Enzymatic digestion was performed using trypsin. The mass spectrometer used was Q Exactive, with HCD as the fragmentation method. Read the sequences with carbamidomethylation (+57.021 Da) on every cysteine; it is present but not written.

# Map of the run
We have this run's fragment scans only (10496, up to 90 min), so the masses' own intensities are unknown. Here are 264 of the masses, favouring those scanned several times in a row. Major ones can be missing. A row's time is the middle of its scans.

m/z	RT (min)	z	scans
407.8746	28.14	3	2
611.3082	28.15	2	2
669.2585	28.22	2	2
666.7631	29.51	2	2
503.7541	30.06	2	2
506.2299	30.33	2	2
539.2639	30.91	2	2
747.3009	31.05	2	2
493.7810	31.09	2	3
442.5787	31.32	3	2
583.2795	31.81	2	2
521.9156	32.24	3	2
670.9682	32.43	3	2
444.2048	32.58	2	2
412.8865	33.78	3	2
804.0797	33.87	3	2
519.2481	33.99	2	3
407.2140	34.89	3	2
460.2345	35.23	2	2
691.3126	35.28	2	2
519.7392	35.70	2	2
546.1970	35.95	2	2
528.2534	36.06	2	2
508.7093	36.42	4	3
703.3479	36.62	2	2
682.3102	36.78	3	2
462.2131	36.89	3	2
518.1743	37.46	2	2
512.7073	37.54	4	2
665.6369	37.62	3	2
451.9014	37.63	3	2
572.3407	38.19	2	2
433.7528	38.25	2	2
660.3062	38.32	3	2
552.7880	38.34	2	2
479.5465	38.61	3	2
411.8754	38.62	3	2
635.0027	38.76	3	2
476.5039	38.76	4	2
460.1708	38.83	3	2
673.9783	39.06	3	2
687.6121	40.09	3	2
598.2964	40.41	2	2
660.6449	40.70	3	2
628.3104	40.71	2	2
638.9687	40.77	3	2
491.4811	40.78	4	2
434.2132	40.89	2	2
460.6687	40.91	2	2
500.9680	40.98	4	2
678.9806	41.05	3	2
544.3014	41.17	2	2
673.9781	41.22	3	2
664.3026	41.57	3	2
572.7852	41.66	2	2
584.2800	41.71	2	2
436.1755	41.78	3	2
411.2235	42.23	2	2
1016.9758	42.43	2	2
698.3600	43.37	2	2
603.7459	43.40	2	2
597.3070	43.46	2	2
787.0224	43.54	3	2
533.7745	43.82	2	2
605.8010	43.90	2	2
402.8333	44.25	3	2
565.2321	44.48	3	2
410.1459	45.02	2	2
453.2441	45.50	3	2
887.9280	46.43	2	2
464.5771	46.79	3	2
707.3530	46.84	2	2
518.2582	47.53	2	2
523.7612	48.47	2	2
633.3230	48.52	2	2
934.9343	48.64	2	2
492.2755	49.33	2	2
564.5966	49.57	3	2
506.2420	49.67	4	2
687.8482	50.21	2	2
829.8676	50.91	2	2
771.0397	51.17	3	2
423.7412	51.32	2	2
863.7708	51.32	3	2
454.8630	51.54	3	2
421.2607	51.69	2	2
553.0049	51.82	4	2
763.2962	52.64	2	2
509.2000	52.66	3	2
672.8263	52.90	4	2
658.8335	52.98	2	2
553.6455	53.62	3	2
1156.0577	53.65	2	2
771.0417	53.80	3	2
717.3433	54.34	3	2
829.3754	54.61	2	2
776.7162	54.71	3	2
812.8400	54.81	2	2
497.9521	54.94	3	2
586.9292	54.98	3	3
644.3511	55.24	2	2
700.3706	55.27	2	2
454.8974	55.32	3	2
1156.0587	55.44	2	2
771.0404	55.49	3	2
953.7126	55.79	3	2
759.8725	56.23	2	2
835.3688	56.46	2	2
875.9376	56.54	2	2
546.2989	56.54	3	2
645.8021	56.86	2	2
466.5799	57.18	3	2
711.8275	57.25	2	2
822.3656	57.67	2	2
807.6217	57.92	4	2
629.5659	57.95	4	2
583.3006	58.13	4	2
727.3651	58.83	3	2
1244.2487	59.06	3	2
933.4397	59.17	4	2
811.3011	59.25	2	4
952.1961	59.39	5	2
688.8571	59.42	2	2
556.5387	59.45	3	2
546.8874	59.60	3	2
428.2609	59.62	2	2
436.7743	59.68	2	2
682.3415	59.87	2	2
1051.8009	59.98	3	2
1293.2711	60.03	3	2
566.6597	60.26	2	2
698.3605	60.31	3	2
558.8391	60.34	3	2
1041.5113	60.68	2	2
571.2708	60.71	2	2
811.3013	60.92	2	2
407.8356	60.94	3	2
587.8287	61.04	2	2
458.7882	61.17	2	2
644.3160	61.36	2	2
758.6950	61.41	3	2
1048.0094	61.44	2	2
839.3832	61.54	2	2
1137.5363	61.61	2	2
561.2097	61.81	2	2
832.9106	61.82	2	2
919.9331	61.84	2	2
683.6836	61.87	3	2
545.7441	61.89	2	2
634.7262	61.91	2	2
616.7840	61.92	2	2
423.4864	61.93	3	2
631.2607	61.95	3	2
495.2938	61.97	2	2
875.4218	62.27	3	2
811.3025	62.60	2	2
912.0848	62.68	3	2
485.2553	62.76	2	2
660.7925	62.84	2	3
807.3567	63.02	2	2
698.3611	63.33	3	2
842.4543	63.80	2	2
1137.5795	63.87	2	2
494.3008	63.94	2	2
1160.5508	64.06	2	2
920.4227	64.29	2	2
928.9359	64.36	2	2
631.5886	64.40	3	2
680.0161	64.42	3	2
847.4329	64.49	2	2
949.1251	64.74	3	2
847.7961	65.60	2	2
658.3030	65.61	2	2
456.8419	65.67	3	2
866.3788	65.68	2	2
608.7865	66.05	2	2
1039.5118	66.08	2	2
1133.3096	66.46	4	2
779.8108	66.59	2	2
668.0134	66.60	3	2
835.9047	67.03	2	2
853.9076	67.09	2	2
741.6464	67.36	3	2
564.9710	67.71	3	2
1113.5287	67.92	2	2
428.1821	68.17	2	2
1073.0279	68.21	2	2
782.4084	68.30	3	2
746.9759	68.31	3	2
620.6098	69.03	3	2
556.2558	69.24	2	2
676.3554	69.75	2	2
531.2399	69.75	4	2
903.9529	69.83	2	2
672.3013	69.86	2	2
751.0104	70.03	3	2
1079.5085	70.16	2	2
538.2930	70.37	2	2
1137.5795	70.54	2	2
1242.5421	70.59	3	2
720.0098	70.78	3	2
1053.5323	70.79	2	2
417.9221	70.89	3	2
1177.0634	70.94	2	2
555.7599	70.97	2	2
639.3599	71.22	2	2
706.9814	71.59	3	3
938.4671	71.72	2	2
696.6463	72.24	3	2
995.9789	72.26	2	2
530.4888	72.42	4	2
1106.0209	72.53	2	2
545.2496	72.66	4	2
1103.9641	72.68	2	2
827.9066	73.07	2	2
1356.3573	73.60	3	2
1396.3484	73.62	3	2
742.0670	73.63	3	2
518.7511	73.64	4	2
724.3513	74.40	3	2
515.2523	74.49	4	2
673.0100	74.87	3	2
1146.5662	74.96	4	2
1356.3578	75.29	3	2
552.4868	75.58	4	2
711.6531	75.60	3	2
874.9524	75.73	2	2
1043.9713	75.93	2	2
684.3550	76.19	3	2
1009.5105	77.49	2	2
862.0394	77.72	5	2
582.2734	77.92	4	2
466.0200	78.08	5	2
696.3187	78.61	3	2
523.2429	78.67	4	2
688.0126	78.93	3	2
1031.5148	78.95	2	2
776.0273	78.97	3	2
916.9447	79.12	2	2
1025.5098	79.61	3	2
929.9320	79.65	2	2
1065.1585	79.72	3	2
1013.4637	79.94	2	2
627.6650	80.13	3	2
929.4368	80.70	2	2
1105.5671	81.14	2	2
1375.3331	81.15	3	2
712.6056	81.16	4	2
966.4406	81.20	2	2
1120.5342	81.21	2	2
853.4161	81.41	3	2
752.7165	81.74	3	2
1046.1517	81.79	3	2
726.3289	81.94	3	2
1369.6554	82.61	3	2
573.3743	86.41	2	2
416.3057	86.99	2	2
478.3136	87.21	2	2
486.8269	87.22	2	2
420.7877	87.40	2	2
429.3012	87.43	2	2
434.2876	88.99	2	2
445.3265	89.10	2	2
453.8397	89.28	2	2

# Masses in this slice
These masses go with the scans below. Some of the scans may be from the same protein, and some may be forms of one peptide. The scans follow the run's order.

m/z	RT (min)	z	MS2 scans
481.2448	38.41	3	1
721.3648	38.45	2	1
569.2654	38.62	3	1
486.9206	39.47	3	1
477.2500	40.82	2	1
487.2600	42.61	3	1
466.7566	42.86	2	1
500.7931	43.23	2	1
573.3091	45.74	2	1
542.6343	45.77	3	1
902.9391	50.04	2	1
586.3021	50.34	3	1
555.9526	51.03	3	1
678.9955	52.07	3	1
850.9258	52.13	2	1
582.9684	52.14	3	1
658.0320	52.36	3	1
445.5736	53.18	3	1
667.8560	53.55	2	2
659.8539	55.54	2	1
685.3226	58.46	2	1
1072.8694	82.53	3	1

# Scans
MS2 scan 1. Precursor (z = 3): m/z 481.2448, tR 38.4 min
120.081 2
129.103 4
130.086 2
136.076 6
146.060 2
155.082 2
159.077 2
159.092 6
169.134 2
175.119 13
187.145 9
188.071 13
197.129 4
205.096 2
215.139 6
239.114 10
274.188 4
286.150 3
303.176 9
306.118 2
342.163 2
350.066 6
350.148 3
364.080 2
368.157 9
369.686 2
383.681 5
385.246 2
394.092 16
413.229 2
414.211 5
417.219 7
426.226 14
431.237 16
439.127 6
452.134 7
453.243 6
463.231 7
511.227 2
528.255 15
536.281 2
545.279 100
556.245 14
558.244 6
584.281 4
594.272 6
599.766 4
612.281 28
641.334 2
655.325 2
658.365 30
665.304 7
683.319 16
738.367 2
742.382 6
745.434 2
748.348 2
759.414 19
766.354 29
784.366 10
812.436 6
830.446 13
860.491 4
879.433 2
Putative peptide: HTEIMATINQQR
Est. probability: 0.99
Competing matches: none
Fragment annotation: 175.119 [y1+], 303.176 [y2+], 431.237 [y3+], 545.279 [y4+], 658.365 [y5+], 759.414 [y6+], 830.446 [y7+], 239.114 [b2+], 368.157 [b3+], 612.281 [b5+], 683.319 [b6+], 342.163 [b6++], 784.366 [b7+], 286.150 [y2-NH3+], 413.229 [y3-H2O+], 414.211 [y3-NH3+], 528.255 [y4-NH3+], 641.334 [y5-NH3+], 742.382 [y6-NH3+], 812.436 [y7-H2O+], 350.148 [b3-H2O+], 463.231 [b4-H2O+], 594.272 [b5-H2O+], 665.304 [b6-H2O+], 766.354 [b7-H2O+], 383.681 [b7-H2O++], 879.433 [b8-H2O+], 655.325 [a6+], 187.145 [internal TI-CO], 197.129 [internal TI-H2O], 215.139 [internal TI], 417.219 [internal IMAT]

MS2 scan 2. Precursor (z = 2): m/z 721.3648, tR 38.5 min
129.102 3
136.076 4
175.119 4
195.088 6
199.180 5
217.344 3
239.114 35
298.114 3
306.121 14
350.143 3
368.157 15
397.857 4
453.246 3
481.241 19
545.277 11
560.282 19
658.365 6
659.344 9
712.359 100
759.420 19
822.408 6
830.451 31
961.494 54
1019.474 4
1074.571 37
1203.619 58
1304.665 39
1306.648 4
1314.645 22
The same neutral mass as scan 1, at another charge and at about the same time. Recurring here: scan 1's b2+, b3+, y1+, y4+, y5+, y6+ and y7+.
Putative peptide: HTEIMATINQQR
Est. probability: 0.99
Competing matches: none
Fragment annotation: 175.119 [y1+], 545.277 [y4+], 658.365 [y5+], 759.420 [y6+], 830.451 [y7+], 961.494 [y8+], 1074.571 [y9+], 1203.619 [y10+], 1304.665 [y11+], 239.114 [b2+], 368.157 [b3+], 481.241 [b4+], 350.143 [b3-H2O+], 453.246 [a4+], 712.359 [prec-H2O++]

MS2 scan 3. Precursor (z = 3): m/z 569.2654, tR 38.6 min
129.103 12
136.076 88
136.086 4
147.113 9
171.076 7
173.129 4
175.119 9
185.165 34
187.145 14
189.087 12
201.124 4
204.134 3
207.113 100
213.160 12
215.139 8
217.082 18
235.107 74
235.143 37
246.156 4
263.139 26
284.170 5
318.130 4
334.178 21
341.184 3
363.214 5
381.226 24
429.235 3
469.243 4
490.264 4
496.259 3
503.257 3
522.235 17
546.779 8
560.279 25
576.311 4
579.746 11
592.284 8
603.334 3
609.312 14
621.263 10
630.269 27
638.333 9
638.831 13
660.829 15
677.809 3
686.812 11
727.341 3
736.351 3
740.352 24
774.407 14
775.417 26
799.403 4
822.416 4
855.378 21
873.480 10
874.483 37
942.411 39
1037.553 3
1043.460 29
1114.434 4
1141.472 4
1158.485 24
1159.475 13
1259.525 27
Putative peptide: AYVITDTSDMNNPHK
Est. probability: 0.99
Competing matches: none
Fragment annotation: 147.113 [y1+], 284.170 [y2+], 381.226 [y3+], 609.312 [y5+], 740.352 [y6+], 855.378 [y7+], 942.411 [y8+], 1043.460 [y9+], 522.235 [y9++], 1158.485 [y10+], 579.746 [y10++], 1259.525 [y11+], 630.269 [y11++], 686.812 [y12++], 736.351 [y13++], 235.107 [b2+], 334.178 [b3+], 129.103 [y1-H2O+], 363.214 [y3-H2O+], 592.284 [y5-NH3+], 1141.472 [y10-NH3+], 621.263 [y11-H2O++], 677.809 [y12-H2O++], 727.341 [y13-H2O++], 207.113 [a2+], 171.076 [internal TS-H2O], 185.165 [internal VI-CO], 187.145 [internal IT-CO], 189.087 [internal TS], 213.160 [internal VI], 215.139 [internal IT], 217.082 [internal TD], 235.143 [internal YV-CO], 263.139 [internal YV], 318.130 [internal TDT], 429.235 [internal VITD], 136.076 [immonium Y]

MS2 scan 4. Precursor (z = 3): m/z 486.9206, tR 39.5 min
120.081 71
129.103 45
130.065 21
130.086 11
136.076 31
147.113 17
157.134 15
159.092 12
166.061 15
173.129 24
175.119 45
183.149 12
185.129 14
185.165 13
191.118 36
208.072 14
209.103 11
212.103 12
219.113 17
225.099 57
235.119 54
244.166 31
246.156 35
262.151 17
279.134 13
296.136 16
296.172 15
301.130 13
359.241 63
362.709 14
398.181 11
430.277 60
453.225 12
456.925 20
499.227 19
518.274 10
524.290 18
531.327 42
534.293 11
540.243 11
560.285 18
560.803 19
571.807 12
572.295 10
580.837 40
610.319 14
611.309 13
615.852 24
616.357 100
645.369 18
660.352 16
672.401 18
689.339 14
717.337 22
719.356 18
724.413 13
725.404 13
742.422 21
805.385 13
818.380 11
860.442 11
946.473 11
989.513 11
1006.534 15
Putative peptide: FAPHYTPNTAIAR
Est. probability: 0.99
Competing matches: none
Fragment annotation: 175.119 [y1+], 246.156 [y2+], 359.241 [y3+], 430.277 [y4+], 531.327 [y5+], 645.369 [y6+], 742.422 [y7+], 1006.534 [y9+], 572.295 [y10++], 219.113 [b2+], 453.225 [b4+], 717.337 [b6+], 724.413 [y7-H2O+], 362.709 [y7-H2O++], 989.513 [y9-NH3+], 191.118 [a2+], 689.339 [a6+], 398.181 [internal PHY], 499.227 [internal PHYT], 120.081 [immonium F], 136.076 [immonium Y]

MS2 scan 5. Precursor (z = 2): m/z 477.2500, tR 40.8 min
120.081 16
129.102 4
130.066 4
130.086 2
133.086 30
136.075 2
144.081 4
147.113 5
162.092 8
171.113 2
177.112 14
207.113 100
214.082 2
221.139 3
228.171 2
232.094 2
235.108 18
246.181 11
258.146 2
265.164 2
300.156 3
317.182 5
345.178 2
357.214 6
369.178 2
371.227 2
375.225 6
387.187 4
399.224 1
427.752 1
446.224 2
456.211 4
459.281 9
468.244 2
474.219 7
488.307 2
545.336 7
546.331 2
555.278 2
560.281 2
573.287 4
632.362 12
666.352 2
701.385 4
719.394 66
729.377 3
Putative peptide: SFSSGIEVK
Est. probability: 0.99
Competing matches: none
Fragment annotation: 147.113 [y1+], 246.181 [y2+], 375.225 [y3+], 488.307 [y4+], 632.362 [y6+], 719.394 [y7+], 235.108 [b2+], 129.102 [y1-H2O+], 130.086 [y1-NH3+], 228.171 [y2-H2O+], 357.214 [y3-H2O+], 701.385 [y7-H2O+], 207.113 [a2+], 468.244 [prec-H2O++], 171.113 [internal GI], 214.082 [internal SSG-H2O], 232.094 [internal SSG], 258.146 [internal SGI], 300.156 [internal GIE], 345.178 [internal SSGI], 387.187 [internal SGIE], 399.224 [internal GIEV], 120.081 [immonium F]

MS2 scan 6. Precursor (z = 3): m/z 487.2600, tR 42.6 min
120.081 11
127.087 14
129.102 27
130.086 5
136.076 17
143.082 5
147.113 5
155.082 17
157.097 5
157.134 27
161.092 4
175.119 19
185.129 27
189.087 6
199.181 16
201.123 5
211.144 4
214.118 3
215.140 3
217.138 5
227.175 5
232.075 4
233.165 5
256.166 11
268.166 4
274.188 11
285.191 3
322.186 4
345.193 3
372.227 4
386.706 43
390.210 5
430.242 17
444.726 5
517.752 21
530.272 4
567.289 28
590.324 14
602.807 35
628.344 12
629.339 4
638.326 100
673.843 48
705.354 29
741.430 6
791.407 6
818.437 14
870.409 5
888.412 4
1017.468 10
Putative peptide: LAAAVFDEGRPGTR
Est. probability: 0.99
Competing matches: none
Fragment annotation: 175.119 [y1+], 430.242 [y4+], 322.186 [y6++], 386.706 [y7++], 517.752 [y9++], 567.289 [y10++], 602.807 [y11++], 638.326 [y12++], 673.843 [y13++], 185.129 [b2+], 256.166 [b3+], 870.409 [y8-NH3+], 1017.468 [y9-NH3+], 157.134 [a2+], 127.087 [internal PG-CO], 143.082 [internal AA], 155.082 [internal PG], 214.118 [internal AAA], 120.081 [immonium F]

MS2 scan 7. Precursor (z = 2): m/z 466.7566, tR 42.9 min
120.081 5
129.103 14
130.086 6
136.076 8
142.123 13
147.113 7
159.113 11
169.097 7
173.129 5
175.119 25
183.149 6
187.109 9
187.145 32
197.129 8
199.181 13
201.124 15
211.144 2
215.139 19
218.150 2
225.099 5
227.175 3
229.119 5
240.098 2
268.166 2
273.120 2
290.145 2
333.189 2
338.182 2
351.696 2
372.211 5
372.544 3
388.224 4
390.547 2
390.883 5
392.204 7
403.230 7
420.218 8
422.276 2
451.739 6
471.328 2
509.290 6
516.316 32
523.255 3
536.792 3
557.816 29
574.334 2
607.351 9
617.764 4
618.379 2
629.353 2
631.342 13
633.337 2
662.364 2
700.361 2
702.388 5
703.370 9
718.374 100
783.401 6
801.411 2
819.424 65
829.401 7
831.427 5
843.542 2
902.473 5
Putative peptide: ITSDLLDR
Est. probability: 0.99
Competing matches: none
Fragment annotation: 175.119 [y1+], 290.145 [y2+], 403.230 [y3+], 516.316 [y4+], 631.342 [y5+], 718.374 [y6+], 819.424 [y7+], 215.139 [b2+], 273.120 [y2-NH3+], 700.361 [y6-H2O+], 801.411 [y7-H2O+], 197.129 [b2-H2O+], 187.145 [a2+], 199.181 [internal LL-CO], 201.124 [internal DL-CO], 227.175 [internal LL], 229.119 [internal DL]

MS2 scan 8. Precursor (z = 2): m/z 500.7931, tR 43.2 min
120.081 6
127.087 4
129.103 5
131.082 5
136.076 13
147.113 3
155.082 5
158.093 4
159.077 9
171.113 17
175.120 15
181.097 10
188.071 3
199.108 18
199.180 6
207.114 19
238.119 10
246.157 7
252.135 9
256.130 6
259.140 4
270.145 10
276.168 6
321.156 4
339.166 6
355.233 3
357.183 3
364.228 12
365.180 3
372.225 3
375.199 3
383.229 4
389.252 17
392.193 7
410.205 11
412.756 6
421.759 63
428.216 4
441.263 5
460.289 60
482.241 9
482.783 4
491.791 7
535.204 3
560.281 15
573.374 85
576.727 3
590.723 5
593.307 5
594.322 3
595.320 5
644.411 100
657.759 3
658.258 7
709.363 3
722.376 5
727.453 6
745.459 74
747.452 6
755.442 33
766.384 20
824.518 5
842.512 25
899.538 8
Putative peptide: TGPTALALTR
Est. probability: 0.99
Competing matches: none
Fragment annotation: 175.120 [y1+], 276.168 [y2+], 389.252 [y3+], 460.289 [y4+], 573.374 [y5+], 644.411 [y6+], 745.459 [y7+], 842.512 [y8+], 421.759 [y8++], 899.538 [y9+], 159.077 [b2+], 256.130 [b3+], 428.216 [b5+], 158.093 [y1-NH3+], 259.140 [y2-NH3+], 372.225 [y3-NH3+], 727.453 [y7-H2O+], 364.228 [y7-H2O++], 412.756 [y8-H2O++], 441.263 [y9-H2O++], 238.119 [b3-H2O+], 339.166 [b4-H2O+], 410.205 [b5-H2O+], 594.322 [b7-H2O+], 131.082 [a2+], 491.791 [prec-H2O++], 127.087 [internal GP-CO], 155.082 [internal GP], 171.113 [internal PT-CO], 181.097 [internal PT-H2O], 199.108 [internal PT], 252.135 [internal PTA-H2O], 270.145 [internal PTA], 383.229 [internal PTAL]

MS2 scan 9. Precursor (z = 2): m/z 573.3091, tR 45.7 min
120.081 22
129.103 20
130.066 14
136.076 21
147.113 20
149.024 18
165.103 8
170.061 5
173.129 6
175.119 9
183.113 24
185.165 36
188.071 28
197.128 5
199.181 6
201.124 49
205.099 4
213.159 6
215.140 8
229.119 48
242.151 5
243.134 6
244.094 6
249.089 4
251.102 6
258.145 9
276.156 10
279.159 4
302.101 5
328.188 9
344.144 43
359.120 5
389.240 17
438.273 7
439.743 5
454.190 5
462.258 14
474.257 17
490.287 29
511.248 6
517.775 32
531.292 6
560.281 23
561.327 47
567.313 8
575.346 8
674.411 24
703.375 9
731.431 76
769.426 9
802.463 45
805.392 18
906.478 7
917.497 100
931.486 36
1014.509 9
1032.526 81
Putative peptide: IDDAGLATIEK
Est. probability: 0.90
Competing matches: none
Fragment annotation: 147.113 [y1+], 276.156 [y2+], 389.240 [y3+], 490.287 [y4+], 561.327 [y5+], 674.411 [y6+], 731.431 [y7+], 802.463 [y8+], 917.497 [y9+], 1032.526 [y10+], 229.119 [b2+], 344.144 [b3+], 129.103 [y1-H2O+], 258.145 [y2-H2O+], 1014.509 [y10-H2O+], 454.190 [b5-H2O+], 201.124 [a2+], 197.128 [internal TI-H2O], 215.140 [internal TI], 242.151 [internal AGL], 243.134 [internal IE], 244.094 [internal DAG], 302.101 [internal DDA], 359.120 [internal DDAG]

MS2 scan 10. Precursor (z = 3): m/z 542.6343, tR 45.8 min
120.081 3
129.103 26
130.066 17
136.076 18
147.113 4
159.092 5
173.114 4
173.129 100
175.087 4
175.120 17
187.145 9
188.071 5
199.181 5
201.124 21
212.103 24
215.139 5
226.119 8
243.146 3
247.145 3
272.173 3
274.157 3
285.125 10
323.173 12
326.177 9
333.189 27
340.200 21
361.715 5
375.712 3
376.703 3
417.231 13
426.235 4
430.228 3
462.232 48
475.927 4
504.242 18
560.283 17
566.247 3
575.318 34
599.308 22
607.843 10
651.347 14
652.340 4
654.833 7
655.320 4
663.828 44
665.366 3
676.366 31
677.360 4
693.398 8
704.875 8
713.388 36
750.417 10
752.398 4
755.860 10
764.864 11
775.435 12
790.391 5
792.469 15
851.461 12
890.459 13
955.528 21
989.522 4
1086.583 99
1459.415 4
Putative peptide: SLPNKPVDVTLEGTR
Est. probability: 0.99
Competing matches: none
Fragment annotation: 175.120 [y1+], 333.189 [y3+], 462.232 [y4+], 575.318 [y5+], 676.366 [y6+], 775.435 [y7+], 890.459 [y8+], 989.522 [y9+], 1086.583 [y10+], 607.843 [y11++], 713.388 [y13++], 475.927 [y13+++], 201.124 [b2+], 851.461 [b8+], 426.235 [b8++], 704.875 [y13-NH3++], 417.231 [b8-H2O++], 173.129 [a2+], 187.145 [internal TL-CO], 212.103 [internal PN], 215.139 [internal TL], 243.146 [internal NK], 340.200 [internal PNK], 651.347 [internal PNKPVD]

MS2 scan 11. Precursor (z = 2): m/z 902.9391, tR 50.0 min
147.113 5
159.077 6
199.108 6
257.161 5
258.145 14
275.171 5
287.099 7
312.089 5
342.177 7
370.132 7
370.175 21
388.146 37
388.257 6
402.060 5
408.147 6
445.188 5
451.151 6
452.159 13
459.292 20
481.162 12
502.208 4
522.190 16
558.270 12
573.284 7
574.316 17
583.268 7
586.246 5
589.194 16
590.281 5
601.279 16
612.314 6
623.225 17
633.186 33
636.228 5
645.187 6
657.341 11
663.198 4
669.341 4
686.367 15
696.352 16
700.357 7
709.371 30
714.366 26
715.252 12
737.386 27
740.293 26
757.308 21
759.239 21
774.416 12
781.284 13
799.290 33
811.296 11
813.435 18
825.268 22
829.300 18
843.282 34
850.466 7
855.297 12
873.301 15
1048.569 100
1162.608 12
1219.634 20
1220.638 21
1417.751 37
Putative peptide: TGGGDPTGNPTLYDAIQK
Est. probability: 0.99
Competing matches: none
Fragment annotation: 147.113 [y1+], 275.171 [y2+], 388.257 [y3+], 459.292 [y4+], 574.316 [y5+], 737.386 [y6+], 850.466 [y7+], 1048.569 [y9+], 1162.608 [y10+], 1219.634 [y11+], 1417.751 [y13+], 709.371 [y13++], 159.077 [b2+], 388.146 [b5+], 586.246 [b7+], 757.308 [b9+], 257.161 [y2-H2O+], 258.145 [y2-NH3+], 700.357 [y13-H2O++], 370.132 [b5-H2O+], 740.293 [b9-NH3+], 199.108 [internal PT], 287.099 [internal GGGD], 370.175 [internal PTGN], 590.281 [internal PTLYD], 1220.638 [y11+ M+1]

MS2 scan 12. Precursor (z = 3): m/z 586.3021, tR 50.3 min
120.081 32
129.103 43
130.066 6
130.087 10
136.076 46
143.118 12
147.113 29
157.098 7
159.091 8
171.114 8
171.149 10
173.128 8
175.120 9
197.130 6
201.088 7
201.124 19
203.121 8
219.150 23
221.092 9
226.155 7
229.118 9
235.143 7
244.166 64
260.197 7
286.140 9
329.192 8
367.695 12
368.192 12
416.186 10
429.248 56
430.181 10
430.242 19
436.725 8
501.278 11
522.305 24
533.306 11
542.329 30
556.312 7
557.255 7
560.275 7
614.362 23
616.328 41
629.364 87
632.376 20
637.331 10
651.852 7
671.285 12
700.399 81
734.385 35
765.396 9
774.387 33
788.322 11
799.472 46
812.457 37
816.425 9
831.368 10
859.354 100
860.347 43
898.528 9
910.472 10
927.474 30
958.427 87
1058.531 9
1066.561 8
Putative peptide: VEHDGSYAVVASLGGAPK
Est. probability: 0.99
Competing matches: none
Fragment annotation: 147.113 [y1+], 244.166 [y2+], 429.248 [y5+], 542.329 [y6+], 629.364 [y7+], 700.399 [y8+], 799.472 [y9+], 898.528 [y10+], 229.118 [b2+], 788.322 [b7+], 859.354 [b8+], 430.181 [b8++], 958.427 [b9+], 129.103 [y1-H2O+], 130.087 [y1-NH3+], 226.155 [y2-H2O+], 201.124 [a2+], 831.368 [a8+], 143.118 [internal AV-CO], 171.114 [internal AV], 136.076 [immonium Y]

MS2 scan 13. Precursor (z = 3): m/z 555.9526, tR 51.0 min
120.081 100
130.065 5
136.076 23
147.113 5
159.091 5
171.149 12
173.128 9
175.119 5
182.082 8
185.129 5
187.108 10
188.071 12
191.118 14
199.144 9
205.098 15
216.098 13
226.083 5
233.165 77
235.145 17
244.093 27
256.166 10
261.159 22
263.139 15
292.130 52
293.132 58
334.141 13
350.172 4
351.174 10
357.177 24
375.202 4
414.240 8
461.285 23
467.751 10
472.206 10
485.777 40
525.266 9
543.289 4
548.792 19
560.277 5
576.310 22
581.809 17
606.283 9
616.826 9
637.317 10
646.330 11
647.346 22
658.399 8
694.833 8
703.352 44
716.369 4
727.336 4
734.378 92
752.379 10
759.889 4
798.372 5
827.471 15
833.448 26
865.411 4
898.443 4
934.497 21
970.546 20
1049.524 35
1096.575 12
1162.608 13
Putative peptide: FLNELDTVSADSARK
Est. probability: 0.99
Competing matches: none
Fragment annotation: 147.113 [y1+], 461.285 [y4+], 576.310 [y5+], 647.346 [y6+], 734.378 [y7+], 833.448 [y8+], 934.497 [y9+], 467.751 [y9++], 1049.524 [y10+], 525.266 [y10++], 1162.608 [y11+], 581.809 [y11++], 646.330 [y12++], 703.352 [y13++], 759.889 [y14++], 261.159 [b2+], 375.202 [b3+], 716.369 [y7-H2O+], 637.317 [y12-H2O++], 694.833 [y13-NH3++], 233.165 [a2+], 187.108 [internal VS], 216.098 [internal NE-CO], 226.083 [internal NE-H2O], 244.093 [internal NE], 357.177 [internal LNE], 472.206 [internal NELD], 120.081 [immonium F]

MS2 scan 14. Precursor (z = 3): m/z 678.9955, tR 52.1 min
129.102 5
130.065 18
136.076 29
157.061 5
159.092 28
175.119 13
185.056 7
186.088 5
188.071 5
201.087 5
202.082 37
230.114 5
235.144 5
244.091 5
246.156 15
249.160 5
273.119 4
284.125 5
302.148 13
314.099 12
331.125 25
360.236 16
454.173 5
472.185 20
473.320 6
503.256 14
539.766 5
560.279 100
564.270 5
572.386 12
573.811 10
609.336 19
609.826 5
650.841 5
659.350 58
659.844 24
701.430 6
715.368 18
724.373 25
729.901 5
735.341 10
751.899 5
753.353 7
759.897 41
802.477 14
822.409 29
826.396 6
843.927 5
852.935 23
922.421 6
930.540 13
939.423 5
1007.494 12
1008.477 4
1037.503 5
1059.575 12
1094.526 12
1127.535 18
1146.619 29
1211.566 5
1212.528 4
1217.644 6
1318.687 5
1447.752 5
Putative peptide: SNEWAETASEQTEVLGKR
Est. probability: 0.99
Competing matches: none
Fragment annotation: 175.119 [y1+], 360.236 [y3+], 473.320 [y4+], 572.386 [y5+], 701.430 [y6+], 802.477 [y7+], 930.540 [y8+], 1059.575 [y9+], 1146.619 [y10+], 573.811 [y10++], 1217.644 [y11+], 609.336 [y11++], 1318.687 [y12+], 659.844 [y12++], 1447.752 [y13+], 724.373 [y13++], 759.897 [y14++], 852.935 [y15++], 202.082 [b2+], 331.125 [b3+], 650.841 [y12-H2O++], 715.368 [y13-H2O++], 843.927 [y15-H2O++], 185.056 [b2-NH3+], 314.099 [b3-NH3+], 922.421 [b17-NH3++], 201.087 [internal AE], 230.114 [internal QT], 244.091 [internal NE], 159.092 [immonium W]

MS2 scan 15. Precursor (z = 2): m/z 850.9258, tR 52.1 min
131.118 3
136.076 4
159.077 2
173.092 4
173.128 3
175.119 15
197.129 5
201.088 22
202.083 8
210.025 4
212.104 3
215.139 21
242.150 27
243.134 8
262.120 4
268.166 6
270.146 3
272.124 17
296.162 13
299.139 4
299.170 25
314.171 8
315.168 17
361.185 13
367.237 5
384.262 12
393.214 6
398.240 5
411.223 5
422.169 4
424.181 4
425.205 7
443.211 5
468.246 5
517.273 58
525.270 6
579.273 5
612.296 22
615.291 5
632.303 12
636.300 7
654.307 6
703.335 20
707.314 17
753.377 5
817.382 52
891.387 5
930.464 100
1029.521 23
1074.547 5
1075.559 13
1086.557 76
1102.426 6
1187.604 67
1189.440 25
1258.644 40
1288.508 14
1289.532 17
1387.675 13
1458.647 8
Putative peptide: ELAEATGVLNADGVADR
Est. probability: 0.99
Competing matches: none
Fragment annotation: 175.119 [y1+], 361.185 [y3+], 517.273 [y5+], 632.303 [y6+], 703.335 [y7+], 817.382 [y8+], 930.464 [y9+], 1029.521 [y10+], 1086.557 [y11+], 1187.604 [y12+], 1258.644 [y13+], 1387.675 [y14+], 243.134 [b2+], 314.171 [b3+], 443.211 [b4+], 615.291 [b6+], 296.162 [b3-H2O+], 425.205 [b4-H2O+], 654.307 [b7-H2O+], 753.377 [b8-H2O+], 215.139 [a2+], 159.077 [internal TG], 173.092 [internal AT], 201.088 [internal AE], 272.124 [internal AEA], 299.170 [internal LNA], 398.240 [internal VLNA]

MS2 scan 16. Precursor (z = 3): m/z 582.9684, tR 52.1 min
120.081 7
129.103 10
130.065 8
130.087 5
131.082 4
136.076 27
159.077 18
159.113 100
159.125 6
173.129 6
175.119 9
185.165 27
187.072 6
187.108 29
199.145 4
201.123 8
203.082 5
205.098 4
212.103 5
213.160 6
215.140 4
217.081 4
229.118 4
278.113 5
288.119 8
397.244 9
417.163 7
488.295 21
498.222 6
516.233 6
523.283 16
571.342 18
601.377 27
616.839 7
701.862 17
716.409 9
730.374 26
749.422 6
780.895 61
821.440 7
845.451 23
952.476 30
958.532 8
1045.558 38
Putative peptide: SVTGEEVSLEDLGGARK
Est. probability: 0.99
Competing matches: none
Fragment annotation: 488.295 [y5+], 601.377 [y6+], 716.409 [y7+], 845.451 [y8+], 958.532 [y9+], 1045.558 [y10+], 523.283 [y10++], 701.862 [y13++], 730.374 [y14++], 780.895 [y15++], 187.108 [b2+], 129.103 [y1-H2O+], 130.087 [y1-NH3+], 821.440 [y16-H2O++], 159.113 [a2+], 131.082 [internal TG-CO], 159.077 [internal TG], 173.129 [internal VT-CO], 187.072 [internal GE], 201.123 [internal VT], 229.118 [internal EV], 288.119 [internal TGE], 417.163 [internal TGEE]

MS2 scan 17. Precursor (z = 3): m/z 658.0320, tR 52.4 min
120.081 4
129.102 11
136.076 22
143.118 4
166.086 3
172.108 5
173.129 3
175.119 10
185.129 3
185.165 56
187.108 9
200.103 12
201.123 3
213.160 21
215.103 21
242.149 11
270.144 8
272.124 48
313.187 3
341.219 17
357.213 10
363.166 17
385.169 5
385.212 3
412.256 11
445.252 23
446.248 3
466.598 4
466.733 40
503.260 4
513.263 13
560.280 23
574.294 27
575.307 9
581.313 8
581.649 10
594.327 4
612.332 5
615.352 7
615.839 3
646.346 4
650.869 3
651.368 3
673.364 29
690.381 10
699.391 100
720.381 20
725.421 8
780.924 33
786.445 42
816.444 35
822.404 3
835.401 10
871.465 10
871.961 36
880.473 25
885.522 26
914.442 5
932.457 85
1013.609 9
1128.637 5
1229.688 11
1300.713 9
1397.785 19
Putative peptide: VIQAYPATDKVLVEGVNR
Est. probability: 0.99
Competing matches: none
Fragment annotation: 175.119 [y1+], 445.252 [y4+], 574.294 [y5+], 673.364 [y6+], 786.445 [y7+], 885.522 [y8+], 1013.609 [y9+], 1128.637 [y10+], 1229.688 [y11+], 615.352 [y11++], 1300.713 [y12+], 650.869 [y12++], 1397.785 [y13+], 699.391 [y13++], 780.924 [y14++], 816.444 [y15++], 880.473 [y16++], 213.160 [b2+], 341.219 [b3+], 412.256 [b4+], 385.212 [y7-NH3++], 690.381 [y13-H2O++], 871.465 [y16-H2O++], 871.961 [y16-NH3++], 185.165 [a2+], 172.108 [internal QA-CO], 200.103 [internal QA], 242.149 [internal IQ], 270.144 [internal PAT], 313.187 [internal IQA], 363.166 [internal QAY], 513.263 [internal PATDK], 612.332 [internal PATDKV], 136.076 [immonium Y], 651.368 [y12++ M+1]
Probably co-isolated: DVGIPDNFGQVR/2 at m/z 658.83, with 215.103 [b2+], 272.124 [b3+], 720.381 [y6+], 835.401 [y7+], 932.457 [y8+]

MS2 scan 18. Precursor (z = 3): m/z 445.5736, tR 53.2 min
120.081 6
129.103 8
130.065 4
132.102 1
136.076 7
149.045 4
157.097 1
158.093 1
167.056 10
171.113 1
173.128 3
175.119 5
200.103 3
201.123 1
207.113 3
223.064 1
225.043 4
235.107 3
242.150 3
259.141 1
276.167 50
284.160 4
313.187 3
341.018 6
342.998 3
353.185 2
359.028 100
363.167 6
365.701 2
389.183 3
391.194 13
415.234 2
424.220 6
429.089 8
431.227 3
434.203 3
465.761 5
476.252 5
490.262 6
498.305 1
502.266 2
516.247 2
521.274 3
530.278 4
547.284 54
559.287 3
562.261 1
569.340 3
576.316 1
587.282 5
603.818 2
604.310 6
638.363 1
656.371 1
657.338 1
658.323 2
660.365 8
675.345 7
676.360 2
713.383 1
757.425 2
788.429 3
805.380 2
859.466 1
Putative peptide: YAQLAGALGVDTR
Est. probability: 0.99
Competing matches: none
Fragment annotation: 175.119 [y1+], 276.167 [y2+], 391.194 [y3+], 490.262 [y4+], 660.365 [y6+], 859.466 [y9+], 235.107 [b2+], 363.167 [b3+], 476.252 [b4+], 547.284 [b5+], 604.310 [b6+], 675.345 [b7+], 788.429 [b8+], 158.093 [y1-NH3+], 259.141 [y2-NH3+], 587.282 [b6-NH3+], 657.338 [b7-H2O+], 658.323 [b7-NH3+], 207.113 [a2+], 576.316 [a6+], 129.103 [internal GV-CO], 157.097 [internal GV], 171.113 [internal LG], 200.103 [internal AQ], 242.150 [internal QL], 313.187 [internal AQL], 136.076 [immonium Y]

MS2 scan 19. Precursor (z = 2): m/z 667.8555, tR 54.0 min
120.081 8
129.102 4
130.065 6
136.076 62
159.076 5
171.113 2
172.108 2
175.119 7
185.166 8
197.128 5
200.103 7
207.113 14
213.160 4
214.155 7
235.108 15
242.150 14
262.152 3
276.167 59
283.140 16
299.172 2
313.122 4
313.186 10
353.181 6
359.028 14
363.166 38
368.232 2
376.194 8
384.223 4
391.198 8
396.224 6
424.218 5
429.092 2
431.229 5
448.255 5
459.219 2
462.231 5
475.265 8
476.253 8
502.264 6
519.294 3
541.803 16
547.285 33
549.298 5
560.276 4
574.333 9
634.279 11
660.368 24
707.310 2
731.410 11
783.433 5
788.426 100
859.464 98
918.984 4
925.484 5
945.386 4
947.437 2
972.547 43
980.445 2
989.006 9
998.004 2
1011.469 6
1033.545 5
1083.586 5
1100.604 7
The same neutral mass as scan 18, in a different charge state. Recurring here: scan 18's b4+, b5+, b8+, y1+, y2+, y3+, y6+ and y9+.
Putative peptide: YAQLAGALGVDTR
Est. probability: 0.99
Competing matches: none
Fragment annotation: 175.119 [y1+], 276.167 [y2+], 391.198 [y3+], 660.368 [y6+], 731.410 [y7+], 859.464 [y9+], 972.547 [y10+], 1100.604 [y11+], 235.108 [b2+], 363.166 [b3+], 476.253 [b4+], 547.285 [b5+], 788.426 [b8+], 1083.586 [y11-NH3+], 541.803 [y11-H2O++], 459.219 [b4-NH3+], 207.113 [a2+], 448.255 [a4+], 519.294 [a5+], 171.113 [internal LG], 172.108 [internal AQ-CO], 200.103 [internal AQ], 214.155 [internal QL-CO], 242.150 [internal QL], 299.172 [internal GALG], 313.186 [internal AQL], 384.223 [internal AQLA], 136.076 [immonium Y]

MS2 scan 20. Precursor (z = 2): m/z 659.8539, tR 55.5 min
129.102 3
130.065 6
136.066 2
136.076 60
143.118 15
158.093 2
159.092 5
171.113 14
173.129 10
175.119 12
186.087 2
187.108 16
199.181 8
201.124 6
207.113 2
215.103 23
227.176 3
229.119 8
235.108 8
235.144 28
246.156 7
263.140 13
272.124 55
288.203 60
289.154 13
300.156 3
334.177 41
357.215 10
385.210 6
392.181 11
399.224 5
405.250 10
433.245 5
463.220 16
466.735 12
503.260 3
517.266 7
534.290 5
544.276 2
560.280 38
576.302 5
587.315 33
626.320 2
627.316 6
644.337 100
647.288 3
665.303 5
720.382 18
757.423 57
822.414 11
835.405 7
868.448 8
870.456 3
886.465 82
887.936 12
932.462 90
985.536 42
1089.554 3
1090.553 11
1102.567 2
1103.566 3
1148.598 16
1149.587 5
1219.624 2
Putative peptide: VAYVEIGPSDIR
Est. probability: 0.99
Competing matches: none
Fragment annotation: 175.119 [y1+], 288.203 [y2+], 587.315 [y5+], 644.337 [y6+], 757.423 [y7+], 886.465 [y8+], 985.536 [y9+], 1148.598 [y10+], 1219.624 [y11+], 171.113 [b2+], 334.177 [b3+], 433.245 [b4+], 158.093 [y1-NH3+], 626.320 [y6-H2O+], 627.316 [y6-NH3+], 868.448 [y8-H2O+], 544.276 [b5-H2O+], 143.118 [a2+], 405.250 [a4+], 201.124 [internal VE-CO], 207.113 [internal AY-CO], 229.119 [internal VE], 235.108 [internal AY], 235.144 [internal YV-CO], 263.140 [internal YV], 300.156 [internal EIG], 392.181 [internal YVE], 399.224 [internal VEIG], 463.220 [internal AYVE], 136.076 [immonium Y]
Probably co-isolated: DVGIPDNFGQVR/2 at m/z 658.83, with 215.103 [b2+], 272.124 [b3+], 385.210 [b4+], 720.382 [y6+], 835.405 [y7+], 932.462 [y8+], 1102.567 [y10+]

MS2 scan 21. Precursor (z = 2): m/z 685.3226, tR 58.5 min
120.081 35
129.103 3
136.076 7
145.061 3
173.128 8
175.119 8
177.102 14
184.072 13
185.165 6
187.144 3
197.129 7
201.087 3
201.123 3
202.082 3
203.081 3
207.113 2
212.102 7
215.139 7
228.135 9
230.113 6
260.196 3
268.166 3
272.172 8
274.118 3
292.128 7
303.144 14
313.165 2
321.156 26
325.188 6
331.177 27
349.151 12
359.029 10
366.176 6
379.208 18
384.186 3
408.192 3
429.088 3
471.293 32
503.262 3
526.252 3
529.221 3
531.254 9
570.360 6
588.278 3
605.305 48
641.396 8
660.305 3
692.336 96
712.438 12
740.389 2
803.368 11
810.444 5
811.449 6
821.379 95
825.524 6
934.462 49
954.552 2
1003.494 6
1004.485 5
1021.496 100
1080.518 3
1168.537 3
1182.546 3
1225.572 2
Putative peptide: GSGFSLESPEGFR
Est. probability: 0.99
Competing matches: none
Fragment annotation: 175.119 [y1+], 379.208 [y3+], 605.305 [y5+], 692.336 [y6+], 821.379 [y7+], 934.462 [y8+], 1021.496 [y9+], 145.061 [b2+], 202.082 [b3+], 349.151 [b4+], 588.278 [y5-NH3+], 803.368 [y7-H2O+], 1003.494 [y9-H2O+], 184.072 [b3-H2O+], 531.254 [b6-H2O+], 660.305 [b7-H2O+], 321.156 [a4+], 173.128 [internal SL-CO], 201.123 [internal SL], 274.118 [internal SGF-H2O], 292.128 [internal SGF], 120.081 [immonium F]

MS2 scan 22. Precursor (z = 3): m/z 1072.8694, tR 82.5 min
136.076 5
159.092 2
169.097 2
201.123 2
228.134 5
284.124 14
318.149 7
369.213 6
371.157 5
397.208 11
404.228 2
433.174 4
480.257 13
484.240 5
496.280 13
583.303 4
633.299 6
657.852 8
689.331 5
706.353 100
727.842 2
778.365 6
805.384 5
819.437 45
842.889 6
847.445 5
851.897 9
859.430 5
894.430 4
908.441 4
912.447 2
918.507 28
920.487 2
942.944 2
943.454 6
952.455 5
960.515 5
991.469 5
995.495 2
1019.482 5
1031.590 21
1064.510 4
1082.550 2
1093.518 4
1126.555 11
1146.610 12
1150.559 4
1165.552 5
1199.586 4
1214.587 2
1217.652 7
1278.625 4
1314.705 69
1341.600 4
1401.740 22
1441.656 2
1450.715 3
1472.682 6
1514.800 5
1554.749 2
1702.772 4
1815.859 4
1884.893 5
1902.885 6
Putative peptide: M[Oxidation]GIDSGLMGLGHSSITELSPADLVIPEGFTR
Est. probability: 0.90
Competing matches: none
Fragment annotation: 480.257 [y4+], 706.353 [y6+], 819.437 [y7+], 918.507 [y8+], 1031.590 [y9+], 1146.610 [y10+], 1217.652 [y11+], 1314.705 [y12+], 657.852 [y12++], 1401.740 [y13+], 1514.800 [y14+], 318.149 [b3+], 433.174 [b4+], 991.469 [b10+], 1472.682 [b15+], 1702.772 [b17+], 851.897 [b17++], 1815.859 [b18+], 908.441 [b18++], 1902.885 [b19+], 1093.518 [b22++], 1199.586 [b24++], 689.331 [y6-NH3+], 920.487 [y17-H2O++], 1341.600 [b14-H2O+], 727.842 [b15-H2O++], 778.365 [b16-H2O++], 842.889 [b17-H2O++], 1884.893 [b19-H2O+], 942.944 [b19-H2O++], 169.097 [internal PA], 201.123 [internal SI], 228.134 [internal GLG], 284.124 [internal PAD], 369.213 [internal LSPA], 371.157 [internal SPAD], 397.208 [internal PADL], 496.280 [internal PADLV]

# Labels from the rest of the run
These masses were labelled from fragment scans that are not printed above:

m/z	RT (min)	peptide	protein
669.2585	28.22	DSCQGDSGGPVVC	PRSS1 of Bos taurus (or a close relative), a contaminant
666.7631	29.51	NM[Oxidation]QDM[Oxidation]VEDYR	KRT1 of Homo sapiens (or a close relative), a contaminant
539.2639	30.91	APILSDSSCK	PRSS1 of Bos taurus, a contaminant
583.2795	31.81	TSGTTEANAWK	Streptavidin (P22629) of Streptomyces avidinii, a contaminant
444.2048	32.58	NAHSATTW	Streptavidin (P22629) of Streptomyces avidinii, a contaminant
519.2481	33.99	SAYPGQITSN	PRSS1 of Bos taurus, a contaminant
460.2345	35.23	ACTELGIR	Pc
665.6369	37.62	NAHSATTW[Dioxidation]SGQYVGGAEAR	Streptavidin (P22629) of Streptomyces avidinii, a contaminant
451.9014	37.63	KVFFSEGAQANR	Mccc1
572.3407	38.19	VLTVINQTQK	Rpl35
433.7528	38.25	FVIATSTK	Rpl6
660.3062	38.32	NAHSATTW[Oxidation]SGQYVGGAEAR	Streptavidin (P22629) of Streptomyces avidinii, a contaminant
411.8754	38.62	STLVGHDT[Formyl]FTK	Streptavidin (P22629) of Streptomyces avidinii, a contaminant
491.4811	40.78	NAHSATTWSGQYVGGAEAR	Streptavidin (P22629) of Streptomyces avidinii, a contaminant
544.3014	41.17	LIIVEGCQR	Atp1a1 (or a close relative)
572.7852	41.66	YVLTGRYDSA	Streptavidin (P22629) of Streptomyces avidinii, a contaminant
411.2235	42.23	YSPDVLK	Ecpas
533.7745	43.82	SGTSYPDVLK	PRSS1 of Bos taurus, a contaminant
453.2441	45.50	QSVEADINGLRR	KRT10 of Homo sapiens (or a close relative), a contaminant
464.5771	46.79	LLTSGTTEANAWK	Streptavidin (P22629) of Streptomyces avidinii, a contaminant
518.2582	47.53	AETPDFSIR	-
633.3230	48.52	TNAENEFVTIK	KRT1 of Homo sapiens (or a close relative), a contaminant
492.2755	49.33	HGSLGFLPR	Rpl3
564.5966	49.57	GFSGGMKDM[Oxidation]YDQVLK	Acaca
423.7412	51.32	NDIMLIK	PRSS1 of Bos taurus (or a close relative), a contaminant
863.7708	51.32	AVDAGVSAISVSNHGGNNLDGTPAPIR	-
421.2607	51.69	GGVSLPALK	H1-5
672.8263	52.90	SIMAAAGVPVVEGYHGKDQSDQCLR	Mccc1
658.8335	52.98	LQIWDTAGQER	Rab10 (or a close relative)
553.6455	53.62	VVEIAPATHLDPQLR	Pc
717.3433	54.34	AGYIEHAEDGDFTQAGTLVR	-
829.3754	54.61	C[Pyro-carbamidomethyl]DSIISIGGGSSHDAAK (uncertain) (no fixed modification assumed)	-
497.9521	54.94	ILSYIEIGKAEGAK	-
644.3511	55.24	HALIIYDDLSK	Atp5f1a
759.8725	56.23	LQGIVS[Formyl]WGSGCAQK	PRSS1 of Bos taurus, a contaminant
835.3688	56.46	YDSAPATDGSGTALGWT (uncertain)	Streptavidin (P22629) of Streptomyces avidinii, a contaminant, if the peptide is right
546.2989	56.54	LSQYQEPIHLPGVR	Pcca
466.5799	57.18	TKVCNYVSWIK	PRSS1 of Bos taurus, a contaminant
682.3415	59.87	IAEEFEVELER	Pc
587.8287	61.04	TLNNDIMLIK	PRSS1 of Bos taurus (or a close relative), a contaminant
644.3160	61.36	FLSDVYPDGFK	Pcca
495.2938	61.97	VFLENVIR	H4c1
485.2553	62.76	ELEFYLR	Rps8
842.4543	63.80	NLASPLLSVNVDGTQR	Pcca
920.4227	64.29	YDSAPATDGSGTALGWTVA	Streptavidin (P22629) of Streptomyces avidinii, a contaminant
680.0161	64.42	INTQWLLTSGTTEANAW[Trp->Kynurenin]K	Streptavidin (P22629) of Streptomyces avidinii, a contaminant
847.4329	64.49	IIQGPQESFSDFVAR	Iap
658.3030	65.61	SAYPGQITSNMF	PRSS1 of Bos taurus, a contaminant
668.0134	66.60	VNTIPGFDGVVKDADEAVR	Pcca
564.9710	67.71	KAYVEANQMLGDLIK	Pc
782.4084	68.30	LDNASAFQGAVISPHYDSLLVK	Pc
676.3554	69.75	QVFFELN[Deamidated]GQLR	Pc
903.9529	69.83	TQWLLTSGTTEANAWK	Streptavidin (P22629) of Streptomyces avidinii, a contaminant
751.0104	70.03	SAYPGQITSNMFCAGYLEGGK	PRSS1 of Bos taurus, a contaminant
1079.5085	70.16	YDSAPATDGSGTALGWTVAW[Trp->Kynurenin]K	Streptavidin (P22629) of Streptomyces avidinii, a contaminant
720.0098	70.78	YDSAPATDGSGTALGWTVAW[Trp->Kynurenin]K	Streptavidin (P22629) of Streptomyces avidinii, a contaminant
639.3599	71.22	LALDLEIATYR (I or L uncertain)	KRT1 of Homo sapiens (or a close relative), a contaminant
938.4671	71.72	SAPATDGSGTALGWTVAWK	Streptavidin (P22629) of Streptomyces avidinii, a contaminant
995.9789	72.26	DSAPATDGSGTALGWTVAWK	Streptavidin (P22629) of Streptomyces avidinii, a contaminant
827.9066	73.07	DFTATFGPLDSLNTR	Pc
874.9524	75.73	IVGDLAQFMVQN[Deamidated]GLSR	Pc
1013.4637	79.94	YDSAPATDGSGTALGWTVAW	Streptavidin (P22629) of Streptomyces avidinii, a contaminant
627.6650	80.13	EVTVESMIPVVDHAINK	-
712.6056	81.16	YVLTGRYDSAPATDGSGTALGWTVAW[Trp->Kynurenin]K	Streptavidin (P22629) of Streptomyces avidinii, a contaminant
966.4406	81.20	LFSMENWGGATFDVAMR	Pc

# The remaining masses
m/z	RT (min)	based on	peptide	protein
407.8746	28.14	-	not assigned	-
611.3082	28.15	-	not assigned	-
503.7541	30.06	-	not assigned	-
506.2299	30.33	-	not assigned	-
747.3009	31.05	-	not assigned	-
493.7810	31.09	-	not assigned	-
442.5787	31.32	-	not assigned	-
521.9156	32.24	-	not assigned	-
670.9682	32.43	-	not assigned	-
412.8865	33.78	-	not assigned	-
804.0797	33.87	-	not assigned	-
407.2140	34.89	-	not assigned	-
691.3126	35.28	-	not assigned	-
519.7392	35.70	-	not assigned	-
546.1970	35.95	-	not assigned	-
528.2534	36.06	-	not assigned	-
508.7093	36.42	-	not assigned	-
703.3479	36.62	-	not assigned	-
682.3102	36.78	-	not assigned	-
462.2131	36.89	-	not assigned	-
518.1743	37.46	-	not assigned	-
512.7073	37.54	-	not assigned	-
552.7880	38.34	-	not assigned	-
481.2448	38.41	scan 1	HTEIMATINQQR	-
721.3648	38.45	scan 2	HTEIMATINQQR	-
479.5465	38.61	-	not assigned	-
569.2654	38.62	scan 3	AYVITDTSDMNNPHK	-
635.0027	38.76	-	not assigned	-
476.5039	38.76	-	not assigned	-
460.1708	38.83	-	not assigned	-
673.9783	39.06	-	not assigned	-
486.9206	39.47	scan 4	FAPHYTPNTAIAR	-
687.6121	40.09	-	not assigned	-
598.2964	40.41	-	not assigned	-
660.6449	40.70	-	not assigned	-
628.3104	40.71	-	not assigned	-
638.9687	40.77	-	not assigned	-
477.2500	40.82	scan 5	SFSSGIEVK	-
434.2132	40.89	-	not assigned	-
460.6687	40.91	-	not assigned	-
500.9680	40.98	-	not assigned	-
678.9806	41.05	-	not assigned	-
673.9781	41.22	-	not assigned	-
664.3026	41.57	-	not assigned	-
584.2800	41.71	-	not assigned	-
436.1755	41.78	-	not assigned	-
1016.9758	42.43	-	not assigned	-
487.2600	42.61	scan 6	LAAAVFDEGRPGTR	-
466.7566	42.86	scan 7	ITSDLLDR	-
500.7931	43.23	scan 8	TGPTALALTR	-
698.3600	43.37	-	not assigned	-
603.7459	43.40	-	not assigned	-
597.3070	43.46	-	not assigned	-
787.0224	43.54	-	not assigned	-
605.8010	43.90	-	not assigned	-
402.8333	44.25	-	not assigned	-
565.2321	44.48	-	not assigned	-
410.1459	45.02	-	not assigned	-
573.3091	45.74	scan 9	IDDAGLATIEK	-
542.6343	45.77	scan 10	SLPNKPVDVTLEGTR	-
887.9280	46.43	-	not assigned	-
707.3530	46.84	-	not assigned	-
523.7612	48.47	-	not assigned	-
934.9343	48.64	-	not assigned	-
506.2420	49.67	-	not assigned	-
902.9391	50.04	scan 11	TGGGDPTGNPTLYDAIQK	-
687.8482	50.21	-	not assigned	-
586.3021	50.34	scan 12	VEHDGSYAVVASLGGAPK	-
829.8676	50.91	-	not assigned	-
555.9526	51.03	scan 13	FLNELDTVSADSARK	-
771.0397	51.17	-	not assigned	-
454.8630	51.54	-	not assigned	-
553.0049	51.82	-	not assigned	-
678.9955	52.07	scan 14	SNEWAETASEQTEVLGKR	-
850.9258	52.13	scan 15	ELAEATGVLNADGVADR	-
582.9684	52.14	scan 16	SVTGEEVSLEDLGGARK	-
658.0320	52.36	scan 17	VIQAYPATDKVLVEGVNR	-
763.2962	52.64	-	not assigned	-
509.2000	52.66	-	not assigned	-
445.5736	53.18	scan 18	YAQLAGALGVDTR	-
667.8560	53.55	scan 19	YAQLAGALGVDTR	-
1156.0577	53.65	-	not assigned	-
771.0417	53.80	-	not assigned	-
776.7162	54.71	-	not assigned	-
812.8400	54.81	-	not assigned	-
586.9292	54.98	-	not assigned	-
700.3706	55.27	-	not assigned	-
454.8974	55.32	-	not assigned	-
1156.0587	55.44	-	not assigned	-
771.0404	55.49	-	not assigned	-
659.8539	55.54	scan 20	VAYVEIGPSDIR	-
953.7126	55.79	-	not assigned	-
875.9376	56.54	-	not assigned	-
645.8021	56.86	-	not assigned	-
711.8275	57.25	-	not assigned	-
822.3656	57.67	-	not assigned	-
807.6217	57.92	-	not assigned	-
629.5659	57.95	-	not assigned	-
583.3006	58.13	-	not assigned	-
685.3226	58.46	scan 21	GSGFSLESPEGFR	-
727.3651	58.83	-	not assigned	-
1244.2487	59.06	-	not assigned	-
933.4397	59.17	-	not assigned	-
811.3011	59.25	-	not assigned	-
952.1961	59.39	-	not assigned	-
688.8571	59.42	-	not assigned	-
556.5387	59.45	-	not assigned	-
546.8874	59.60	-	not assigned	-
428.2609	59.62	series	likely an ethoxylated polymer, in a series with steps of C2H4O	-
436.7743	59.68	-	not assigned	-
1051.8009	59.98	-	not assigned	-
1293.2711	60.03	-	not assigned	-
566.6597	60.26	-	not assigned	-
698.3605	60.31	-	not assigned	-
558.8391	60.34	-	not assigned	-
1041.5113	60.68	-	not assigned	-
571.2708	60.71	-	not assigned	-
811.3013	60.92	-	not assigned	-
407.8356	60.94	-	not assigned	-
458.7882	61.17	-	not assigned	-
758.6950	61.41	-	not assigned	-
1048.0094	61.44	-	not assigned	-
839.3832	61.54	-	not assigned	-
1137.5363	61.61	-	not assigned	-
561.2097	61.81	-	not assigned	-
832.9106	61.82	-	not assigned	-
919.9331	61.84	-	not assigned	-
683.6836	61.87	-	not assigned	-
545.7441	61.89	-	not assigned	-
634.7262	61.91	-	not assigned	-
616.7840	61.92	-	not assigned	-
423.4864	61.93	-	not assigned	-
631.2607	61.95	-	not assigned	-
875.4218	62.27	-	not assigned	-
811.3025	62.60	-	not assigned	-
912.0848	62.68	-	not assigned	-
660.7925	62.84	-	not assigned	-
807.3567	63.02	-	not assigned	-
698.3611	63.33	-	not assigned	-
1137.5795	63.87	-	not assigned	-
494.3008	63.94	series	likely an ethoxylated polymer, in a series with steps of C2H4O	-
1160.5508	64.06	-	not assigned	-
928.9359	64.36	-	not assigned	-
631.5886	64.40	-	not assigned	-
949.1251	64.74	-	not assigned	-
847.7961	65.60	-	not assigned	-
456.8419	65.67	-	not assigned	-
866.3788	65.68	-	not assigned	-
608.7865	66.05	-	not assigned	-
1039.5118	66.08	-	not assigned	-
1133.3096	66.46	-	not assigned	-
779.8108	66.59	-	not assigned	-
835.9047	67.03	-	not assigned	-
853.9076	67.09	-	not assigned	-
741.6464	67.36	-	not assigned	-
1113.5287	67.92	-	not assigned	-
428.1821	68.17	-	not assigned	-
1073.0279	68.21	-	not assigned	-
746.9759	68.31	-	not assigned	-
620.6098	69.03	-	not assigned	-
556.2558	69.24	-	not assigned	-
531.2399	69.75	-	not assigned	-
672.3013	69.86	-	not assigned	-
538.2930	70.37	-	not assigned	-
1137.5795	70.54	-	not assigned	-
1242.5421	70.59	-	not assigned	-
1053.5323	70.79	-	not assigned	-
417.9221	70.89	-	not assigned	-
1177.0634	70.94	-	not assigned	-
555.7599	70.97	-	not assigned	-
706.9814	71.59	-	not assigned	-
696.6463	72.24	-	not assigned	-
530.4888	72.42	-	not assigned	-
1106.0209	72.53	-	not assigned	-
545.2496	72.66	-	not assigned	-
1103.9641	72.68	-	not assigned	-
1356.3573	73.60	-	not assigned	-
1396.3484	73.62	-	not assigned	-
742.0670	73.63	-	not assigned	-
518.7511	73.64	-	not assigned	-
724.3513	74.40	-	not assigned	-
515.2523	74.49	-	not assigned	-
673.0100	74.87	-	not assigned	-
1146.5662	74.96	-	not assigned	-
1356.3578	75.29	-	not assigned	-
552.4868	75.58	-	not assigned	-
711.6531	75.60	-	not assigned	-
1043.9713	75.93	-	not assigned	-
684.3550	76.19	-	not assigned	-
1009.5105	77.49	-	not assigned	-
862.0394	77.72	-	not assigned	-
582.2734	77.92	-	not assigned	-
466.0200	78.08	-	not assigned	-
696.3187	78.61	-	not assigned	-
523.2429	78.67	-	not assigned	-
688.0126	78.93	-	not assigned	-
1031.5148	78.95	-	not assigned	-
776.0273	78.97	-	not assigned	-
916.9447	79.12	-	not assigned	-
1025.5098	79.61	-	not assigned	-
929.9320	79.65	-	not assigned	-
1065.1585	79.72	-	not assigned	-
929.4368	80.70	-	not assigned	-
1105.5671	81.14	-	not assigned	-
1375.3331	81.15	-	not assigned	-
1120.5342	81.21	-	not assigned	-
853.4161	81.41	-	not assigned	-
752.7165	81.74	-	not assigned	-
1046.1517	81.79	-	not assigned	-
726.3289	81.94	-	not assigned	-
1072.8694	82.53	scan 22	M[Oxidation]GIDSGLMGLGHSSITELSPADLVIPEGFTR	-
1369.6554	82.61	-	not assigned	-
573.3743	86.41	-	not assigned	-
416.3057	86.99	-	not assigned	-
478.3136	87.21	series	likely an ethoxylated polymer, in a series with steps of C2H4O	-
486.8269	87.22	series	likely an ethoxylated polymer, in a series with steps of C2H4O	-
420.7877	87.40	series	likely an ethoxylated polymer, in a series with steps of C2H4O	-
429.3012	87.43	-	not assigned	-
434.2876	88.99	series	likely an ethoxylated polymer, in a series with steps of C2H4O	-
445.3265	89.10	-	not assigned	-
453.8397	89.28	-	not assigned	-